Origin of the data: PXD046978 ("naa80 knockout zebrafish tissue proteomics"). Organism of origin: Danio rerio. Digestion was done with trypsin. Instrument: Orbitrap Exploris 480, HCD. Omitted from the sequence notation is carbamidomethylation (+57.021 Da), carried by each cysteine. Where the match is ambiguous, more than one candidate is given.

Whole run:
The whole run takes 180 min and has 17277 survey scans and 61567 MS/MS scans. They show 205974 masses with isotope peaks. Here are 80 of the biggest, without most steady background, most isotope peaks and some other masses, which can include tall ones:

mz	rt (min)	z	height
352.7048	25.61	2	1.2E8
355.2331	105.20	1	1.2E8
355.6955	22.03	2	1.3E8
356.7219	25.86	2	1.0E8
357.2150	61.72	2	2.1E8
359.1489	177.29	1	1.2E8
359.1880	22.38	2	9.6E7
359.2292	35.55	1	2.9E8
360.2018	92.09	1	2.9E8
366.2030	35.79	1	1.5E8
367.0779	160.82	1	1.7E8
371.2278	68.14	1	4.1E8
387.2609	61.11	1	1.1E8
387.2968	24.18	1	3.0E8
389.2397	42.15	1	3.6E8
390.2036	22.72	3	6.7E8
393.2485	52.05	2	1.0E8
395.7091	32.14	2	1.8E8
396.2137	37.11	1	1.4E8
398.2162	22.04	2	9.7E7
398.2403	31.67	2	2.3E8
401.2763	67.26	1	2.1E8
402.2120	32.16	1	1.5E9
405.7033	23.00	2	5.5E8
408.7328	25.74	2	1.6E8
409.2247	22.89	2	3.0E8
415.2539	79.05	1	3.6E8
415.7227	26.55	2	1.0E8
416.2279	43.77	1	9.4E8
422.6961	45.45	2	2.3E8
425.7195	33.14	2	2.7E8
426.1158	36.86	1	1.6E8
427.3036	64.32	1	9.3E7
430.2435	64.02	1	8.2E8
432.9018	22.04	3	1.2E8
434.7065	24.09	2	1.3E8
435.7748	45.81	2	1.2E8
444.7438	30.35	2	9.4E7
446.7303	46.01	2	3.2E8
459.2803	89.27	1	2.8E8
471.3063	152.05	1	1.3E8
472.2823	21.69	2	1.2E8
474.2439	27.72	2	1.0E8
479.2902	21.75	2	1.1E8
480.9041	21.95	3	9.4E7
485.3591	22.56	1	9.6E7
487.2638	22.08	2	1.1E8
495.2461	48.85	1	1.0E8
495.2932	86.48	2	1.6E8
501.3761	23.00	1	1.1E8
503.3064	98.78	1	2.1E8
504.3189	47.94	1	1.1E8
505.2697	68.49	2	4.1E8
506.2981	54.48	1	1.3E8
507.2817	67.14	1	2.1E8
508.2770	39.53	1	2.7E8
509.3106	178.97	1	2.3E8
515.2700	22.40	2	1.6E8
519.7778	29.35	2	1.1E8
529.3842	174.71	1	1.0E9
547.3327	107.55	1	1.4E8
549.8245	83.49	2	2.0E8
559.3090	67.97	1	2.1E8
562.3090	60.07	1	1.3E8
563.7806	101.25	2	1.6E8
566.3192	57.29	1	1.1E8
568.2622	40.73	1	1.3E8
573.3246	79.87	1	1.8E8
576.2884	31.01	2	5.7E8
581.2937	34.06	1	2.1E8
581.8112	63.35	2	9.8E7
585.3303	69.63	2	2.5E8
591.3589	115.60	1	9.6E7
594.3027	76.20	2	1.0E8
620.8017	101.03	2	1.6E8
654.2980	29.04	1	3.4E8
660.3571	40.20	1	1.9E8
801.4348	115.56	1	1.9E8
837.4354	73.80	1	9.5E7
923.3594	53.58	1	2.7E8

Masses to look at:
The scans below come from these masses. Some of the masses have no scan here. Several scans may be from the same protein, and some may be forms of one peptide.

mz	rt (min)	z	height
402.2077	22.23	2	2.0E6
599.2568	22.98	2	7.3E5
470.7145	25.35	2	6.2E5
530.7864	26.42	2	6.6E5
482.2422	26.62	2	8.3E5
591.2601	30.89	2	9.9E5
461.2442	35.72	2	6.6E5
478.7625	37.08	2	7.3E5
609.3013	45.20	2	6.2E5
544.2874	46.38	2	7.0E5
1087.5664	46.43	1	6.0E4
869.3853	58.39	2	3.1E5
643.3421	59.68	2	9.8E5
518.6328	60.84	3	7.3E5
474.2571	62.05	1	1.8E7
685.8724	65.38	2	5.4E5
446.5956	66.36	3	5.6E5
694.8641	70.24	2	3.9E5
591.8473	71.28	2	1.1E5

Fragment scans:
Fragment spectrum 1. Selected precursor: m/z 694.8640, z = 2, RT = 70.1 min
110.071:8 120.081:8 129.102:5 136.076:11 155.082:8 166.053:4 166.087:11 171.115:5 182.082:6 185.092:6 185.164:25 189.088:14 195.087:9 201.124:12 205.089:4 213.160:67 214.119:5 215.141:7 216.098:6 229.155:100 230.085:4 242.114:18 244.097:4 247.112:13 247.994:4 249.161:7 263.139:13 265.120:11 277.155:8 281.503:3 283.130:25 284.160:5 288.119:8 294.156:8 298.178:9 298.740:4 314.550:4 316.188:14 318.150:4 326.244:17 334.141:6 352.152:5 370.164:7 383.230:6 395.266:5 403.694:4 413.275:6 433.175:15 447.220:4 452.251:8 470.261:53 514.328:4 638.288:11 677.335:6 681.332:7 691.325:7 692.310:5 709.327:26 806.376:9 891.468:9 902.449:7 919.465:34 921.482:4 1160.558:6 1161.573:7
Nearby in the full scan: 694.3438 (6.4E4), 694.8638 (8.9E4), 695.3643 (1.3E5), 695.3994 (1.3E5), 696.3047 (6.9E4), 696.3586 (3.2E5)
Best candidate: GHVTQDAPIPGSPL
Estimated confidence: 0.99
Source protein: 116 kDa U5 small nuclear ribonucleoprotein component isoform X1 (eftud2, A0AC58IHT3)
Peak labels:
m/z 229.155: y2
m/z 316.188: y3
m/z 470.261: y5
m/z 195.087: b2
m/z 294.156: b3
m/z 638.288: b6
m/z 709.327: b7
m/z 806.376: b8
m/z 403.694: b8++
m/z 919.465: b9
m/z 1160.558: b12
m/z 298.178: y3-H2O
m/z 452.251: y5-H2O
m/z 691.325: b7-H2O
m/z 692.310: b7-NH3
m/z 902.449: b9-NH3
m/z 681.332: a7
m/z 891.468: a9
m/z 155.082: internal-PG
m/z 185.092: internal-SP
m/z 201.124: internal-VT
m/z 242.114: internal-PGS
m/z 110.071: Imm-H

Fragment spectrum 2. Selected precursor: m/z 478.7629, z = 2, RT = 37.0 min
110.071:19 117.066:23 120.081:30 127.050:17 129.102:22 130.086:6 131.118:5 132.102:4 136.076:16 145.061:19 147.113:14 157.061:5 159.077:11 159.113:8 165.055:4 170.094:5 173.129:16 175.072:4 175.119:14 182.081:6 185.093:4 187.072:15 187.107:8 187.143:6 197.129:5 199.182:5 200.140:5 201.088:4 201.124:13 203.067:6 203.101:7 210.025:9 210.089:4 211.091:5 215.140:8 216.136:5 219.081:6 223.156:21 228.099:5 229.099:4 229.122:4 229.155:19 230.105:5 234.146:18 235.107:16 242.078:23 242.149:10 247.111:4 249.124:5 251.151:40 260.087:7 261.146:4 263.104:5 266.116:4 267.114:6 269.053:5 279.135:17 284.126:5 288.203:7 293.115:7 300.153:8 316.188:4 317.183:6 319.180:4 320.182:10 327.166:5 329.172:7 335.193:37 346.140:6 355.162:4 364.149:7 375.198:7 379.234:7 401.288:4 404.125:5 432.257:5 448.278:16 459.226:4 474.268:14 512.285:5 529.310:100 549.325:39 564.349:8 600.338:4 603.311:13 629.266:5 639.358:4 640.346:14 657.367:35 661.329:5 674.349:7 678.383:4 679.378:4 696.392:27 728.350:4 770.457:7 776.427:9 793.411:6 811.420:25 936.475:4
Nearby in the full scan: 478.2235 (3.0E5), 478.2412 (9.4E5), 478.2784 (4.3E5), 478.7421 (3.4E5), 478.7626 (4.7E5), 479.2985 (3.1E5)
Best candidate: DAIQPGSIR
Estimated confidence: 0.99
Source protein: Plastin-2 (lcp1, Q6P698)
Peak labels:
m/z 175.119: y1
m/z 288.203: y2
m/z 432.257: y4
m/z 529.310: y5
m/z 657.367: y6
m/z 770.457: y7
m/z 187.072: b2
m/z 300.153: b3
m/z 512.285: y5-NH3
m/z 639.358: y6-H2O
m/z 640.346: y6-NH3
m/z 320.182: y6-H2O++
m/z 159.077: a2

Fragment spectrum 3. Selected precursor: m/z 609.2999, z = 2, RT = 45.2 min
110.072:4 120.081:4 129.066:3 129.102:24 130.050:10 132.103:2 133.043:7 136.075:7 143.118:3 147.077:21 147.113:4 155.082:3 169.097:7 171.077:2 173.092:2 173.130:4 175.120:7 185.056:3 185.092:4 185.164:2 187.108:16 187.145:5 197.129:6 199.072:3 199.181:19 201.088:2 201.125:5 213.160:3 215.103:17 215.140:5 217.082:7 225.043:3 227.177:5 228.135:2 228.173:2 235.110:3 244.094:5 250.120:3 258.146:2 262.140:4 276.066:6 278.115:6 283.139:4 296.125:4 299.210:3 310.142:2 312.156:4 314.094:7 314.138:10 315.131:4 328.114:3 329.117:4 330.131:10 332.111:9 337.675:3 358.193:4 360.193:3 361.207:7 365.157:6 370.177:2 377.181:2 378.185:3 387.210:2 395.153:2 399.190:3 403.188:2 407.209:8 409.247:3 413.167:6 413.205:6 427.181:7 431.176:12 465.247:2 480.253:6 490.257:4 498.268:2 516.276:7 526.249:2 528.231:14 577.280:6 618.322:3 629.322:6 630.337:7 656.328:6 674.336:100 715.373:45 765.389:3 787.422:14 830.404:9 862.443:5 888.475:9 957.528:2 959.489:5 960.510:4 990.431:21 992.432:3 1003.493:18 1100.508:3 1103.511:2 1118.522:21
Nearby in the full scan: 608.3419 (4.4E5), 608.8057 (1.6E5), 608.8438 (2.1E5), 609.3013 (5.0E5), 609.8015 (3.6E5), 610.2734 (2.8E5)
Best candidate: VDDTLPSEVDK
Estimated confidence: 0.99
Source protein: 116 kDa U5 small nuclear ribonucleoprotein component isoform X1 (eftud2, A0AC58IHT3)
Peak labels:
m/z 147.113: y1
m/z 262.140: y2
m/z 361.207: y3
m/z 490.257: y4
m/z 577.280: y5
m/z 674.336: y6
m/z 337.675: y6++
m/z 787.422: y7
m/z 888.475: y8
m/z 1003.493: y9
m/z 1118.522: y10
m/z 215.103: b2
m/z 330.131: b3
m/z 431.176: b4
m/z 129.102: y1-H2O
m/z 656.328: y6-H2O
m/z 1100.508: y10-H2O
m/z 413.167: b4-H2O
m/z 526.249: b5-H2O
m/z 187.108: a2
m/z 296.125: internal-PSE-H2O
m/z 314.138: internal-PSE
m/z 332.111: internal-DDT
m/z 413.205: internal-PSEV
m/z 528.231: internal-PSEVD

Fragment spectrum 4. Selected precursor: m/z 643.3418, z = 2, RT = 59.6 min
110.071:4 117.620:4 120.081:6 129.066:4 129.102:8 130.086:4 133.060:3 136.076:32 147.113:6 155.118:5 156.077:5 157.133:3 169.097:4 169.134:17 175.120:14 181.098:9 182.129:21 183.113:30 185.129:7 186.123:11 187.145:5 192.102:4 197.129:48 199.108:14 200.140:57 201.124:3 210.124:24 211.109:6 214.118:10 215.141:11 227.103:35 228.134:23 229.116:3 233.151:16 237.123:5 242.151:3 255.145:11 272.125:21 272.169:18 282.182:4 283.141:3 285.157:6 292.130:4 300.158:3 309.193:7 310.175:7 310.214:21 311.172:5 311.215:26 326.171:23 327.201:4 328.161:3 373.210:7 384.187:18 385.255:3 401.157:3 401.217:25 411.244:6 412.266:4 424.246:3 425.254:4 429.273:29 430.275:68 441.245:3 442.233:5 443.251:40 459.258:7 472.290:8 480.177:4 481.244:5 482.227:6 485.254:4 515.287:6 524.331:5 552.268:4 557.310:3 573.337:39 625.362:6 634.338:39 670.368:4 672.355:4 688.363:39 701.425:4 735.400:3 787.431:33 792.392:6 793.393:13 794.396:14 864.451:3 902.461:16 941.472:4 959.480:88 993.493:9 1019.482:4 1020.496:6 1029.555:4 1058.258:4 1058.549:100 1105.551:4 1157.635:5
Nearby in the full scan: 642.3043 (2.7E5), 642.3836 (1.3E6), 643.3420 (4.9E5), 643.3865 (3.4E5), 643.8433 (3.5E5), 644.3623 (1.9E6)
Best candidate: QVVGDVDTSLPR
Estimated confidence: 0.99
Source protein: 116 kDa U5 small nuclear ribonucleoprotein component isoform X1 (eftud2, A0AC58IHT3)
Peak labels:
m/z 175.120: y1
m/z 272.169: y2
m/z 385.255: y3
m/z 472.290: y4
m/z 573.337: y5
m/z 688.363: y6
m/z 787.431: y7
m/z 902.461: y8
m/z 959.480: y9
m/z 1058.549: y10
m/z 1157.635: y11
m/z 228.134: b2
m/z 327.201: b3
m/z 255.145: y2-NH3
m/z 941.472: y9-H2O
m/z 210.124: b2-H2O
m/z 211.109: b2-NH3
m/z 309.193: b3-H2O
m/z 310.175: b3-NH3
m/z 481.244: b5-H2O
m/z 482.227: b5-NH3
m/z 200.140: a2
m/z 634.338: p-H2O++
m/z 183.113: internal-SL-H2O
m/z 201.124: internal-SL
m/z 272.125: internal-VGD

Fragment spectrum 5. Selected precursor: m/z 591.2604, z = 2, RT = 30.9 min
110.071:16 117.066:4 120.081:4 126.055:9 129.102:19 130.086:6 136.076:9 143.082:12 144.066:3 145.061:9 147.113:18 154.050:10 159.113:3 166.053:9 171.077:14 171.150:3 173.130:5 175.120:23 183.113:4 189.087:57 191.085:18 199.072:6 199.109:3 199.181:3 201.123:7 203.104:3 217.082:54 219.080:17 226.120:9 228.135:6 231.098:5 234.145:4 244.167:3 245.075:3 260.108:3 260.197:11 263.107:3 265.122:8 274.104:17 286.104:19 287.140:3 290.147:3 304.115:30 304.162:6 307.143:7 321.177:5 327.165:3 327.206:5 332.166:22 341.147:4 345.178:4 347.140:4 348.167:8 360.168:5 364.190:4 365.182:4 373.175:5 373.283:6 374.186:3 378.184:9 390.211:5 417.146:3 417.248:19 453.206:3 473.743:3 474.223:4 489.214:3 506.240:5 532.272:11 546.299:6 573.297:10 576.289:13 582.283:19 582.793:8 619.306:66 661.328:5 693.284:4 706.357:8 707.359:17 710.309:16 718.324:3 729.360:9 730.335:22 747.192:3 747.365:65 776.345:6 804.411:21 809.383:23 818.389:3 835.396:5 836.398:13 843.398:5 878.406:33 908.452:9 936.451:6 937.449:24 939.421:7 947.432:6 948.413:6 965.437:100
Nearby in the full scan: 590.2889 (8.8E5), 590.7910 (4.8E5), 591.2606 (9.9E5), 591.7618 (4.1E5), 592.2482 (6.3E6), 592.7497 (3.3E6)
Best candidate: SESMQSDLER
Estimated confidence: 0.99
Source protein: Tetraspanin-13a (tspan13a, Q6DG37)
Peak labels:
m/z 175.120: y1
m/z 304.162: y2
m/z 417.248: y3
m/z 532.272: y4
m/z 619.306: y5
m/z 747.365: y6
m/z 374.186: y6++
m/z 878.406: y7
m/z 965.437: y8
m/z 217.082: b2
m/z 304.115: b3
m/z 729.360: y6-H2O
m/z 730.335: y6-NH3
m/z 365.182: y6-H2O++
m/z 947.432: y8-H2O
m/z 948.413: y8-NH3
m/z 199.072: b2-H2O
m/z 286.104: b3-H2O
m/z 417.146: b4-H2O
m/z 189.087: a2
m/z 191.085: internal-SM-CO
m/z 219.080: internal-SM
m/z 260.108: internal-MQ
m/z 347.140: internal-SMQ
Further peaks fit a co-eluting peptide: SGEVVQEYDR, 2+, precursor 591.28. Ions: b2 145.061, b3 274.104, y2 290.147, b4 373.175, y5 710.309, y6 809.383, y7 908.452

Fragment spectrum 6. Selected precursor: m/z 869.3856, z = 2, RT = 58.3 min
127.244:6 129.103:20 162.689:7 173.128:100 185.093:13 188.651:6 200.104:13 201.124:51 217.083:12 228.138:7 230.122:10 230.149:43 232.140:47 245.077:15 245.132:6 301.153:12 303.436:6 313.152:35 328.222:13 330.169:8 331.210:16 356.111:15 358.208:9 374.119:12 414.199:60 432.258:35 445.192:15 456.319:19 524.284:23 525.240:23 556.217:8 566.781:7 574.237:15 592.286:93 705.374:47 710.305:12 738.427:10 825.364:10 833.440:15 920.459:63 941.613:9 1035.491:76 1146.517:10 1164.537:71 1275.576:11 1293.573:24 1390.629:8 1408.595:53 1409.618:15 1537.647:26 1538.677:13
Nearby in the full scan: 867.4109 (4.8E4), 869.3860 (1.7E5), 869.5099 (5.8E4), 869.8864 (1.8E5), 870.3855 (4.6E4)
Best candidate: SLEDEEDSQICTVGR
Estimated confidence: 0.99
Source protein: 116 kDa U5 small nuclear ribonucleoprotein component isoform X1 (eftud2, A0AC58IHT3)
Peak labels:
m/z 232.140: y2
m/z 331.210: y3
m/z 432.258: y4
m/z 592.286: y5
m/z 705.374: y6
m/z 833.440: y7
m/z 920.459: y8
m/z 1035.491: y9
m/z 1164.537: y10
m/z 1293.573: y11
m/z 1408.595: y12
m/z 1537.647: y13
m/z 201.124: b2
m/z 330.169: b3
m/z 445.192: b4
m/z 574.237: b5
m/z 1146.517: y10-H2O
m/z 1275.576: y11-H2O
m/z 556.217: b5-H2O
m/z 173.128: a2
m/z 217.083: internal-ED-CO
m/z 245.077: internal-ED
m/z 356.111: internal-EDE-H2O
m/z 374.119: internal-EDE

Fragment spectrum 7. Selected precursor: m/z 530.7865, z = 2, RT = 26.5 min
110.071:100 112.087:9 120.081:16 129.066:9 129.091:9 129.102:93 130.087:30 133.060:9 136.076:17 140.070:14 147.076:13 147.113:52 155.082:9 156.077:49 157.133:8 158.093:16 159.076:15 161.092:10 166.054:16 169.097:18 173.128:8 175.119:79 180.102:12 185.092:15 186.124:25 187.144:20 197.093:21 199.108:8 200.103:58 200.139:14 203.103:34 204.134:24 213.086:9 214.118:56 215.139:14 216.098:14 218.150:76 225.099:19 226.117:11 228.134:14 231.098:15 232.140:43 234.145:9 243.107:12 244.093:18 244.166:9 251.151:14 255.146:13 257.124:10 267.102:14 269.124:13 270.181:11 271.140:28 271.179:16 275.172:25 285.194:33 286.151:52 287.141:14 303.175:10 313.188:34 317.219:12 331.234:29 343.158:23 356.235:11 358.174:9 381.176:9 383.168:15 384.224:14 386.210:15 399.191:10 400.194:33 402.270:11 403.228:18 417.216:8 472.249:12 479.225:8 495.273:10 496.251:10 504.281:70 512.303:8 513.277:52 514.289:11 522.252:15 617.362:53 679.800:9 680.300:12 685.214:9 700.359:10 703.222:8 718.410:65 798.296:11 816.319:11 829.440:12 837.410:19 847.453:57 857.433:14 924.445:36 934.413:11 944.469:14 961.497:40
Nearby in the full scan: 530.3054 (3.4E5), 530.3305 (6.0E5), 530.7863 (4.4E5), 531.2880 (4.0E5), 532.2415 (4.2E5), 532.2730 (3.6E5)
Best candidate: VNETLTQAGK
Estimated confidence: 0.99
Source protein: Plastin-2 (lcp1, Q6P698)
Peak labels:
m/z 147.113: y1
m/z 204.134: y2
m/z 275.172: y3
m/z 403.228: y4
m/z 504.281: y5
m/z 617.362: y6
m/z 718.410: y7
m/z 847.453: y8
m/z 961.497: y9
m/z 214.118: b2
m/z 343.158: b3
m/z 857.433: b8
m/z 129.102: y1-H2O
m/z 130.087: y1-NH3
m/z 386.210: y4-NH3
m/z 829.440: y8-H2O
m/z 944.469: y9-NH3
m/z 472.249: y9-H2O++
m/z 197.093: b2-NH3
m/z 186.124: a2
m/z 257.124: internal-QAG
m/z 358.174: internal-TQAG

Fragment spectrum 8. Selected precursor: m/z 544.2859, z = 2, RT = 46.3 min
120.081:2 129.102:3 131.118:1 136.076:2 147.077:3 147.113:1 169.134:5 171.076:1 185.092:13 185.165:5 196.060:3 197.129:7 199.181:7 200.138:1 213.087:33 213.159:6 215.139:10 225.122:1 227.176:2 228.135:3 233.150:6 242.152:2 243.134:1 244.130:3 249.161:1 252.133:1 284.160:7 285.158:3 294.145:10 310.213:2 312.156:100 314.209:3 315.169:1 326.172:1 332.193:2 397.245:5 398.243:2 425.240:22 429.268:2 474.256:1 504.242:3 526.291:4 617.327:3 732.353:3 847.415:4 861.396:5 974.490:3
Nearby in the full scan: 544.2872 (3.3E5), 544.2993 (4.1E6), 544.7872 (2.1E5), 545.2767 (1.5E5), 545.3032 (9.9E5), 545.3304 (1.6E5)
Best candidate: ILEDLGDGQK
Estimated confidence: 0.90
Source protein: Plastin-2 (lcp1, Q6P698)
Peak labels:
m/z 147.113: y1
m/z 332.193: y3
m/z 504.242: y5
m/z 617.327: y6
m/z 732.353: y7
m/z 861.396: y8
m/z 974.490: y9
m/z 227.176: b2
m/z 129.102: y1-H2O
m/z 315.169: y3-NH3
m/z 199.181: a2

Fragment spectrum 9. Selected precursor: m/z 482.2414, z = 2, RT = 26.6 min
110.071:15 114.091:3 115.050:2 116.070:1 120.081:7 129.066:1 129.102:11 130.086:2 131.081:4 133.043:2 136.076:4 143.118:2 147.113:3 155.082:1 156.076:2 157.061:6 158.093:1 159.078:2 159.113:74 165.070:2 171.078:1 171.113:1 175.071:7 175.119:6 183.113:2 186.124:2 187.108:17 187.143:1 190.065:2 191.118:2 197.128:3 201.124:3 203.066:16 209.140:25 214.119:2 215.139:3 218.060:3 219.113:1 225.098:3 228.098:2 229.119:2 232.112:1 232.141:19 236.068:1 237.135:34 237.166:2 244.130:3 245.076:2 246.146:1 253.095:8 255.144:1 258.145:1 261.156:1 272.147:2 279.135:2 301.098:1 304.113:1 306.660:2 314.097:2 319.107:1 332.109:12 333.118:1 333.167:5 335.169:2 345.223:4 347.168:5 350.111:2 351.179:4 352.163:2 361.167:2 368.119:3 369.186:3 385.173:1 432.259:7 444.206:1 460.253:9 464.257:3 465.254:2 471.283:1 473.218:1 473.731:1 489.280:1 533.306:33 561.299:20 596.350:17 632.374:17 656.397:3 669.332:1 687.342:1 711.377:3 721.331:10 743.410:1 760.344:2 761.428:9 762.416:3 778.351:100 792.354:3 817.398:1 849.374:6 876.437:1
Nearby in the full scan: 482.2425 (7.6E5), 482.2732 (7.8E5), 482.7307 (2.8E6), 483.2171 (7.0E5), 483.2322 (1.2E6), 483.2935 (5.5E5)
Best candidate: SDEVTSAVR
Estimated confidence: 0.99
Source protein: 116 kDa U5 small nuclear ribonucleoprotein component isoform X1 (eftud2, A0AC58IHT3)
Peak labels:
m/z 175.119: y1
m/z 345.223: y3
m/z 432.259: y4
m/z 533.306: y5
m/z 632.374: y6
m/z 876.437: y8
m/z 203.066: b2
m/z 332.109: b3
m/z 158.093: y1-NH3
m/z 743.410: y7-H2O
m/z 314.097: b3-H2O
m/z 175.071: a2
m/z 304.113: a3
m/z 473.731: p-NH3++

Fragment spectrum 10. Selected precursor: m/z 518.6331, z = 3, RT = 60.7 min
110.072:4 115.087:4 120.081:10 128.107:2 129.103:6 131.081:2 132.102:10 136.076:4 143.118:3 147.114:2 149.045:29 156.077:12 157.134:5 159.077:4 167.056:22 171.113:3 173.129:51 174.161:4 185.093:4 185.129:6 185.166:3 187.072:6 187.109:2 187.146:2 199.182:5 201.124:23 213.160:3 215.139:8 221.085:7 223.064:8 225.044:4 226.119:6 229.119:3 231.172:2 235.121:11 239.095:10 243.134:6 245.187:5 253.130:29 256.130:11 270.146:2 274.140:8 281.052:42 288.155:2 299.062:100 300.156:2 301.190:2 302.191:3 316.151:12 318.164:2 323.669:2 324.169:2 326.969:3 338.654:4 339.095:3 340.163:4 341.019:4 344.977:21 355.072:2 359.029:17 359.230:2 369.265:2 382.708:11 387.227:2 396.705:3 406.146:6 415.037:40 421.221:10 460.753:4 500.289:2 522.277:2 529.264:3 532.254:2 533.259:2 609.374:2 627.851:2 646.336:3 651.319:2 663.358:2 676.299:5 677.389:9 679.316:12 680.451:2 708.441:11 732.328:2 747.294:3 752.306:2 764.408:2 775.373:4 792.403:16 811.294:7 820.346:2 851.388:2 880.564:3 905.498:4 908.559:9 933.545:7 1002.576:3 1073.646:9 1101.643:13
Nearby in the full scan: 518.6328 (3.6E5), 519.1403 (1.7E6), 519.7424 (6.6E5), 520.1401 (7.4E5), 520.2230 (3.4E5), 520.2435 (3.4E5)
Best candidate: SIVIRPLEPQPAPH
Estimated confidence: 0.99
Source protein: 116 kDa U5 small nuclear ribonucleoprotein component isoform X1 (eftud2, A0AC58IHT3)
Peak labels:
m/z 156.077: y1
m/z 253.130: y2
m/z 324.169: y3
m/z 421.221: y4
m/z 646.336: y6
m/z 323.669: y6++
m/z 775.373: y7
m/z 627.851: y11++
m/z 677.389: y12++
m/z 201.124: b2
m/z 908.559: b8
m/z 235.121: y2-H2O
m/z 532.254: y5-NH3
m/z 173.129: a2
m/z 880.564: a8
m/z 369.265: internal-VIR
m/z 110.072: Imm-H

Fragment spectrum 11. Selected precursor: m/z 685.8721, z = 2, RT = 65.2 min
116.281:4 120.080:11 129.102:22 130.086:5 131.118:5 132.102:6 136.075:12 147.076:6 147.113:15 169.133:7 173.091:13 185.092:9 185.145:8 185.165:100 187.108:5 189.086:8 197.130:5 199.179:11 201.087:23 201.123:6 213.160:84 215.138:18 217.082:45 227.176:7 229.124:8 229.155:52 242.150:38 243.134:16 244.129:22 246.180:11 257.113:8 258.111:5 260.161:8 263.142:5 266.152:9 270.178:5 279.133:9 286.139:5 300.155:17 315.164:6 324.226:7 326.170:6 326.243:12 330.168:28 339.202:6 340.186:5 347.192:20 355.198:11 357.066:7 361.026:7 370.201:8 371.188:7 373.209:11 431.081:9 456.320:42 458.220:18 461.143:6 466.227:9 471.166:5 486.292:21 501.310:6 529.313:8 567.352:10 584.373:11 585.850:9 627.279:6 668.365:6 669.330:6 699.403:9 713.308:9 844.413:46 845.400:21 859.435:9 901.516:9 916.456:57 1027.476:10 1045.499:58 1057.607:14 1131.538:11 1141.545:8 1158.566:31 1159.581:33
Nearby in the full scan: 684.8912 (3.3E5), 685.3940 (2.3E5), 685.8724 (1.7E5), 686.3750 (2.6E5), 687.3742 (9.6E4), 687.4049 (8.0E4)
Best candidate: VLIEGCDQPIVK
Estimated confidence: 0.99
Source protein: 116 kDa U5 small nuclear ribonucleoprotein component isoform X1 (eftud2, A0AC58IHT3)
Peak labels:
m/z 147.113: y1
m/z 246.180: y2
m/z 456.320: y4
m/z 584.373: y5
m/z 699.403: y6
m/z 859.435: y7
m/z 916.456: y8
m/z 1045.499: y9
m/z 213.160: b2
m/z 326.243: b3
m/z 129.102: y1-H2O
m/z 130.086: y1-NH3
m/z 229.155: y2-NH3
m/z 567.352: y5-NH3
m/z 1027.476: y9-H2O
m/z 1141.545: y10-NH3
m/z 185.165: a2
m/z 199.179: internal-LI-CO
m/z 215.138: internal-IE-CO
m/z 227.176: internal-LI
m/z 243.134: internal-IE
m/z 300.155: internal-IEG
m/z 339.202: internal-QPI
m/z 461.143: internal-GCDQ

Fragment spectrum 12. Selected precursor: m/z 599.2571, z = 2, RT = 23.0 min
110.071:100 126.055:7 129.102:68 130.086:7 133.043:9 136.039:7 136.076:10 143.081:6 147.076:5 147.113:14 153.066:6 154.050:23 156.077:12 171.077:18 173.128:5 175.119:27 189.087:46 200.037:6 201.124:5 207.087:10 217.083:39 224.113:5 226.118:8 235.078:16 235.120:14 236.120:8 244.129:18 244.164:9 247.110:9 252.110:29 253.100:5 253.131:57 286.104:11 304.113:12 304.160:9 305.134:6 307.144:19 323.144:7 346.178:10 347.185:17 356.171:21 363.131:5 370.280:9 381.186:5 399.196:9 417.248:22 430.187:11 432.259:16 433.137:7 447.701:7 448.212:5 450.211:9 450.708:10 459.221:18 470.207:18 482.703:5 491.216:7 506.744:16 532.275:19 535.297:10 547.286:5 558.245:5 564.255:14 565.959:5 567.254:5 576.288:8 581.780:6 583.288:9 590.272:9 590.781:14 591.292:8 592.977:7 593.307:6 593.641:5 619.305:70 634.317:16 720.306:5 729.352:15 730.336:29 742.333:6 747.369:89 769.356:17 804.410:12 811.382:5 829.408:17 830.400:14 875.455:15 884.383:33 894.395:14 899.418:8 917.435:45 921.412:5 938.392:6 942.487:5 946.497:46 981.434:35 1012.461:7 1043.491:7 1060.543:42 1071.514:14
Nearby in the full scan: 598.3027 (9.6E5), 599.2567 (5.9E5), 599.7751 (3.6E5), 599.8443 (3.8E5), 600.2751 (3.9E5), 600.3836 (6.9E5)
Relative to scan 5, this peptide measures about 15.99 Da heavier. The peaks in common include scan 5's b2, b3, y1, y2, y3, y4, y5 and y6. Shifted by that mass: that scan's y7 to 894.395, y8 to 981.434.
Best candidate: SESM(ox)QSDLER
Estimated confidence: 0.99
Source protein: Tetraspanin-13a (tspan13a, Q6DG37)
Peak labels:
m/z 175.119: y1
m/z 304.160: y2
m/z 417.248: y3
m/z 532.275: y4
m/z 619.305: y5
m/z 747.369: y6
m/z 894.395: y7
m/z 447.701: y7++
m/z 981.434: y8
m/z 491.216: y8++
m/z 217.083: b2
m/z 304.113: b3
m/z 729.352: y6-H2O
m/z 730.336: y6-NH3
m/z 830.400: y7-CH4SO
m/z 917.435: y8-CH4SO
m/z 459.221: y8-CH4SO++
m/z 482.703: y8-NH3++
m/z 286.104: b3-H2O
m/z 433.137: b4-H2O
m/z 189.087: a2
m/z 567.254: p-CH4SO++
m/z 363.131: internal-SM(ox)Q

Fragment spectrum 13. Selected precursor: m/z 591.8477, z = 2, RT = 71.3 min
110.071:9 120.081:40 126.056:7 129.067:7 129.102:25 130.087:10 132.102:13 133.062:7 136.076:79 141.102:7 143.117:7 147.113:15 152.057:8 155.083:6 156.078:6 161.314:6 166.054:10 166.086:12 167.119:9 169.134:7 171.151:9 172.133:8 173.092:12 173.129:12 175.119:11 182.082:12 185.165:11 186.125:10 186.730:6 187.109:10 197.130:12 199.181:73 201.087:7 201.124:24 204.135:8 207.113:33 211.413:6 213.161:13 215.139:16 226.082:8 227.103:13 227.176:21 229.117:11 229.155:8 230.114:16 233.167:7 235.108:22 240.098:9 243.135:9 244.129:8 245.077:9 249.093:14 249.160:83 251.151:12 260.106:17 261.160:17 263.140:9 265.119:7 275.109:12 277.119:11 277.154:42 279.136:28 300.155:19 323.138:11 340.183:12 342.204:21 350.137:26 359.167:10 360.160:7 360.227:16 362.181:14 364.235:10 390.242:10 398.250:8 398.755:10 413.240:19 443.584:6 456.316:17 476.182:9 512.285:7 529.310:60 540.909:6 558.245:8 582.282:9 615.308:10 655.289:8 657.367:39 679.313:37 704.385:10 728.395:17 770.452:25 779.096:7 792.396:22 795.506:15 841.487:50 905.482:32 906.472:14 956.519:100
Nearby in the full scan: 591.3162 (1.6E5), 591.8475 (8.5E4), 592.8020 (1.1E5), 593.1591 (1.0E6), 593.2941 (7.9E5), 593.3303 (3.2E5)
Relative to scan 2, the neutral mass is about 226.17 Da heavier. The peaks in common include scan 2's y1, y5, y6 and y7. Moved by the same mass: that scan's b2 to 413.240 (b4 here).
Best candidate: LIDAIQPGSIR
Estimated confidence: 0.99
Source protein: Plastin-2 (lcp1, Q6P698)
Peak labels:
m/z 175.119: y1
m/z 529.310: y5
m/z 657.367: y6
m/z 770.452: y7
m/z 841.487: y8
m/z 956.519: y9
m/z 227.176: b2
m/z 342.204: b3
m/z 413.240: b4
m/z 512.285: y5-NH3
m/z 199.181: a2
m/z 300.155: internal-IDA

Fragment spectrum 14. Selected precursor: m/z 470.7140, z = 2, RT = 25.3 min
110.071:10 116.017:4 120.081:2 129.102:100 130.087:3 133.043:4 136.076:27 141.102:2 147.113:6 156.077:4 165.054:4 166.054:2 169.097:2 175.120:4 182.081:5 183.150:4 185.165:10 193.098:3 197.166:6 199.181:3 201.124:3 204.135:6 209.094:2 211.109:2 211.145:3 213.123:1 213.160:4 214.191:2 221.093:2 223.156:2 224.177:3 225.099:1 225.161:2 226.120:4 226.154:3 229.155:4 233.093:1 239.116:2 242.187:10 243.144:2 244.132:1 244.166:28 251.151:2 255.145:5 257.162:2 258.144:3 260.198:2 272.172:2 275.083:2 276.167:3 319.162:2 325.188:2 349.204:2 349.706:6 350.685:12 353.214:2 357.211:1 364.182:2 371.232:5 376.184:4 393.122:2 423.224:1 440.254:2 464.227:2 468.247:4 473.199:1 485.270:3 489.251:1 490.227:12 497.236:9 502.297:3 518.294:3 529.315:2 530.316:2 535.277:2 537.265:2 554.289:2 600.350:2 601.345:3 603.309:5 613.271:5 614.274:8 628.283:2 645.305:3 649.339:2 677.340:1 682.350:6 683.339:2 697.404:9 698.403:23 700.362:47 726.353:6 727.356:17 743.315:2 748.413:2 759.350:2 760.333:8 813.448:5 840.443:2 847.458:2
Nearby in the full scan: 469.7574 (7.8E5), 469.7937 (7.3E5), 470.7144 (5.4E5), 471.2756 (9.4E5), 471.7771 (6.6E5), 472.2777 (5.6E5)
Best candidate: KLENCNY
Estimated confidence: 0.55
Source protein: Plastin-2 (lcp1, Q6P698) (or a close relative), if the peptide is right
Peak labels:
m/z 182.081: y1
m/z 242.187: b2
m/z 371.232: b3
m/z 485.270: b4
m/z 243.144: b4++
m/z 645.305: b5
m/z 759.350: b6
m/z 224.177: b2-H2O
m/z 225.161: b2-NH3
m/z 353.214: b3-H2O
m/z 468.247: b4-NH3
m/z 628.283: b5-NH3
m/z 214.191: a2
m/z 133.043: Imm-C(cam)
m/z 136.076: Imm-Y

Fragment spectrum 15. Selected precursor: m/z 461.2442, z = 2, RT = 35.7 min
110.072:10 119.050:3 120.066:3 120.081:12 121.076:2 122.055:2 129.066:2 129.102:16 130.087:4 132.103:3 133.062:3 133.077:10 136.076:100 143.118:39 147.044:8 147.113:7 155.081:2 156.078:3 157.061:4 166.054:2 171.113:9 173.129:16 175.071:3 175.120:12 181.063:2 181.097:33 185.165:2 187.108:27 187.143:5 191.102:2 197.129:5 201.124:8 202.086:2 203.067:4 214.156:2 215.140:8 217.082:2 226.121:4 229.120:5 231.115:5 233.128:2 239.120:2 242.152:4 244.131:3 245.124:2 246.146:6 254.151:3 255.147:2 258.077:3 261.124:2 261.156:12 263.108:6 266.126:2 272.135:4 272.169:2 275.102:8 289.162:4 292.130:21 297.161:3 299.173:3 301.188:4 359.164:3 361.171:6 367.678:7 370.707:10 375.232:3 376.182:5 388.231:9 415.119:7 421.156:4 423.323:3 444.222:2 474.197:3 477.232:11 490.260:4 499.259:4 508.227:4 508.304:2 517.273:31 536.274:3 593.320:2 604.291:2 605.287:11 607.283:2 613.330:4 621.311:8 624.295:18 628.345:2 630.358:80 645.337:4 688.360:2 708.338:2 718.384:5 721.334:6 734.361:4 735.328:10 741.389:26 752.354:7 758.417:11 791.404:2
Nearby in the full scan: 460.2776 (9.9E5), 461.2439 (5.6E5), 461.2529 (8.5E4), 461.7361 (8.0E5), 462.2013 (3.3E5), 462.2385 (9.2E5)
Best candidate: YQIEVNR
Estimated confidence: 0.99
Source protein: 116 kDa U5 small nuclear ribonucleoprotein component isoform X1 (eftud2, A0AC58IHT3)
Peak labels:
m/z 175.120: y1
m/z 289.162: y2
m/z 388.231: y3
m/z 517.273: y4
m/z 630.358: y5
m/z 758.417: y6
m/z 292.130: b2
m/z 272.135: y2-NH3
m/z 499.259: y4-H2O
m/z 613.330: y5-NH3
m/z 741.389: y6-NH3
m/z 370.707: y6-H2O++
m/z 275.102: b2-NH3
m/z 136.076: Imm-Y

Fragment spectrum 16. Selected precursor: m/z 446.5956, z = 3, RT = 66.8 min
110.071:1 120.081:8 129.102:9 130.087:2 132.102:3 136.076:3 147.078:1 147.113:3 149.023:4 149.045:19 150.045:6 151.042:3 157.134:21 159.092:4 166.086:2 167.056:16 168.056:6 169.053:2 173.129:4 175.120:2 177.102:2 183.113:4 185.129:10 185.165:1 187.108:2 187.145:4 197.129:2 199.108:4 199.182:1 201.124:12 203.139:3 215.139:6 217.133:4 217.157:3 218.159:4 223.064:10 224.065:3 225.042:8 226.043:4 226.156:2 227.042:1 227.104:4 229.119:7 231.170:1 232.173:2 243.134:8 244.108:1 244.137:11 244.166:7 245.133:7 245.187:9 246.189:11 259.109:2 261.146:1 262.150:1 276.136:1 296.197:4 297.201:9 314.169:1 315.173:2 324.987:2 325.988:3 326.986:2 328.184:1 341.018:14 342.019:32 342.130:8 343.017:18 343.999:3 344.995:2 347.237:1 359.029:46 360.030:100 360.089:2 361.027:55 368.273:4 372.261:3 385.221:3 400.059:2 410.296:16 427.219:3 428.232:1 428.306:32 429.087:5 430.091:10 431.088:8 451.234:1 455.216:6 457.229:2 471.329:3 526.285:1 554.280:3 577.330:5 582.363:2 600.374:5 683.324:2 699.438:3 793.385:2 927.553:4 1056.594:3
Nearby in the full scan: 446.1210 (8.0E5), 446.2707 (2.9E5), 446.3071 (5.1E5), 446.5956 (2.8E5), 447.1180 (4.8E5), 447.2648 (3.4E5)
Best candidate: ALPEDLVEVKPK
Estimated confidence: 0.90
Source protein: Plastin-2 (lcp1, Q6P698) (or a close relative)
Peak labels:
m/z 147.113: y1
m/z 244.166: y2
m/z 372.261: y3
m/z 471.329: y4
m/z 600.374: y5
m/z 699.438: y6
m/z 927.553: y8
m/z 1056.594: y9
m/z 577.330: y10++
m/z 385.221: y10+++
m/z 185.129: b2
m/z 129.102: y1-H2O
m/z 130.087: y1-NH3
m/z 226.156: y2-H2O
m/z 582.363: y5-H2O
m/z 157.134: a2

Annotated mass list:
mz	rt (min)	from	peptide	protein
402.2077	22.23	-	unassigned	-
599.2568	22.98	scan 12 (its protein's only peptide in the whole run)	SESM(ox)QSDLER	tspan13a (rests on one peptide)
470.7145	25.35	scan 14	KLENCNY (uncertain)	lcp1 (or a close relative), if the peptide is right
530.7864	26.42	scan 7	VNETLTQAGK	lcp1
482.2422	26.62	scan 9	SDEVTSAVR	eftud2
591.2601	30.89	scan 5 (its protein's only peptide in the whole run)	SESMQSDLER	tspan13a (rests on one peptide)
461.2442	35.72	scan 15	YQIEVNR	eftud2
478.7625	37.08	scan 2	DAIQPGSIR	lcp1
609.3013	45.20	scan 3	VDDTLPSEVDK	eftud2
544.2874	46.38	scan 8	ILEDLGDGQK	lcp1
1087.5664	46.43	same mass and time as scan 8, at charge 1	ILEDLGDGQK	lcp1
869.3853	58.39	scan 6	SLEDEEDSQICTVGR	eftud2
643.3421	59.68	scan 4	QVVGDVDTSLPR	eftud2
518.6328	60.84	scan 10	SIVIRPLEPQPAPH	eftud2
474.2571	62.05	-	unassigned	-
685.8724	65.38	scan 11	VLIEGCDQPIVK	eftud2
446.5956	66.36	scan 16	ALPEDLVEVKPK	lcp1 (or a close relative)
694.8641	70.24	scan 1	GHVTQDAPIPGSPL	eftud2
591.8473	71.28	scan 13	LIDAIQPGSIR	lcp1

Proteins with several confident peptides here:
- Scans 1, 3, 4, 6, 9, 10, 11 and 15: 8 peptides of 116 kDa U5 small nuclear ribonucleoprotein component isoform X1 (eftud2, A0AC58IHT3). These scans cover residues 213-221, 384-395, 516-530, 538-544, 551-562, 747-757, 856-869 and 916-929 of its 973 residues.
- Scans 2, 7, 8, 13 and 16: 5 peptides of Plastin-2 (lcp1, Q6P698). These scans cover residues 504-513, 523-532, 552-562 and 596-607 of its 624 residues. 1 of the peptides could also come from a close relative. Scan 14 may belong here too.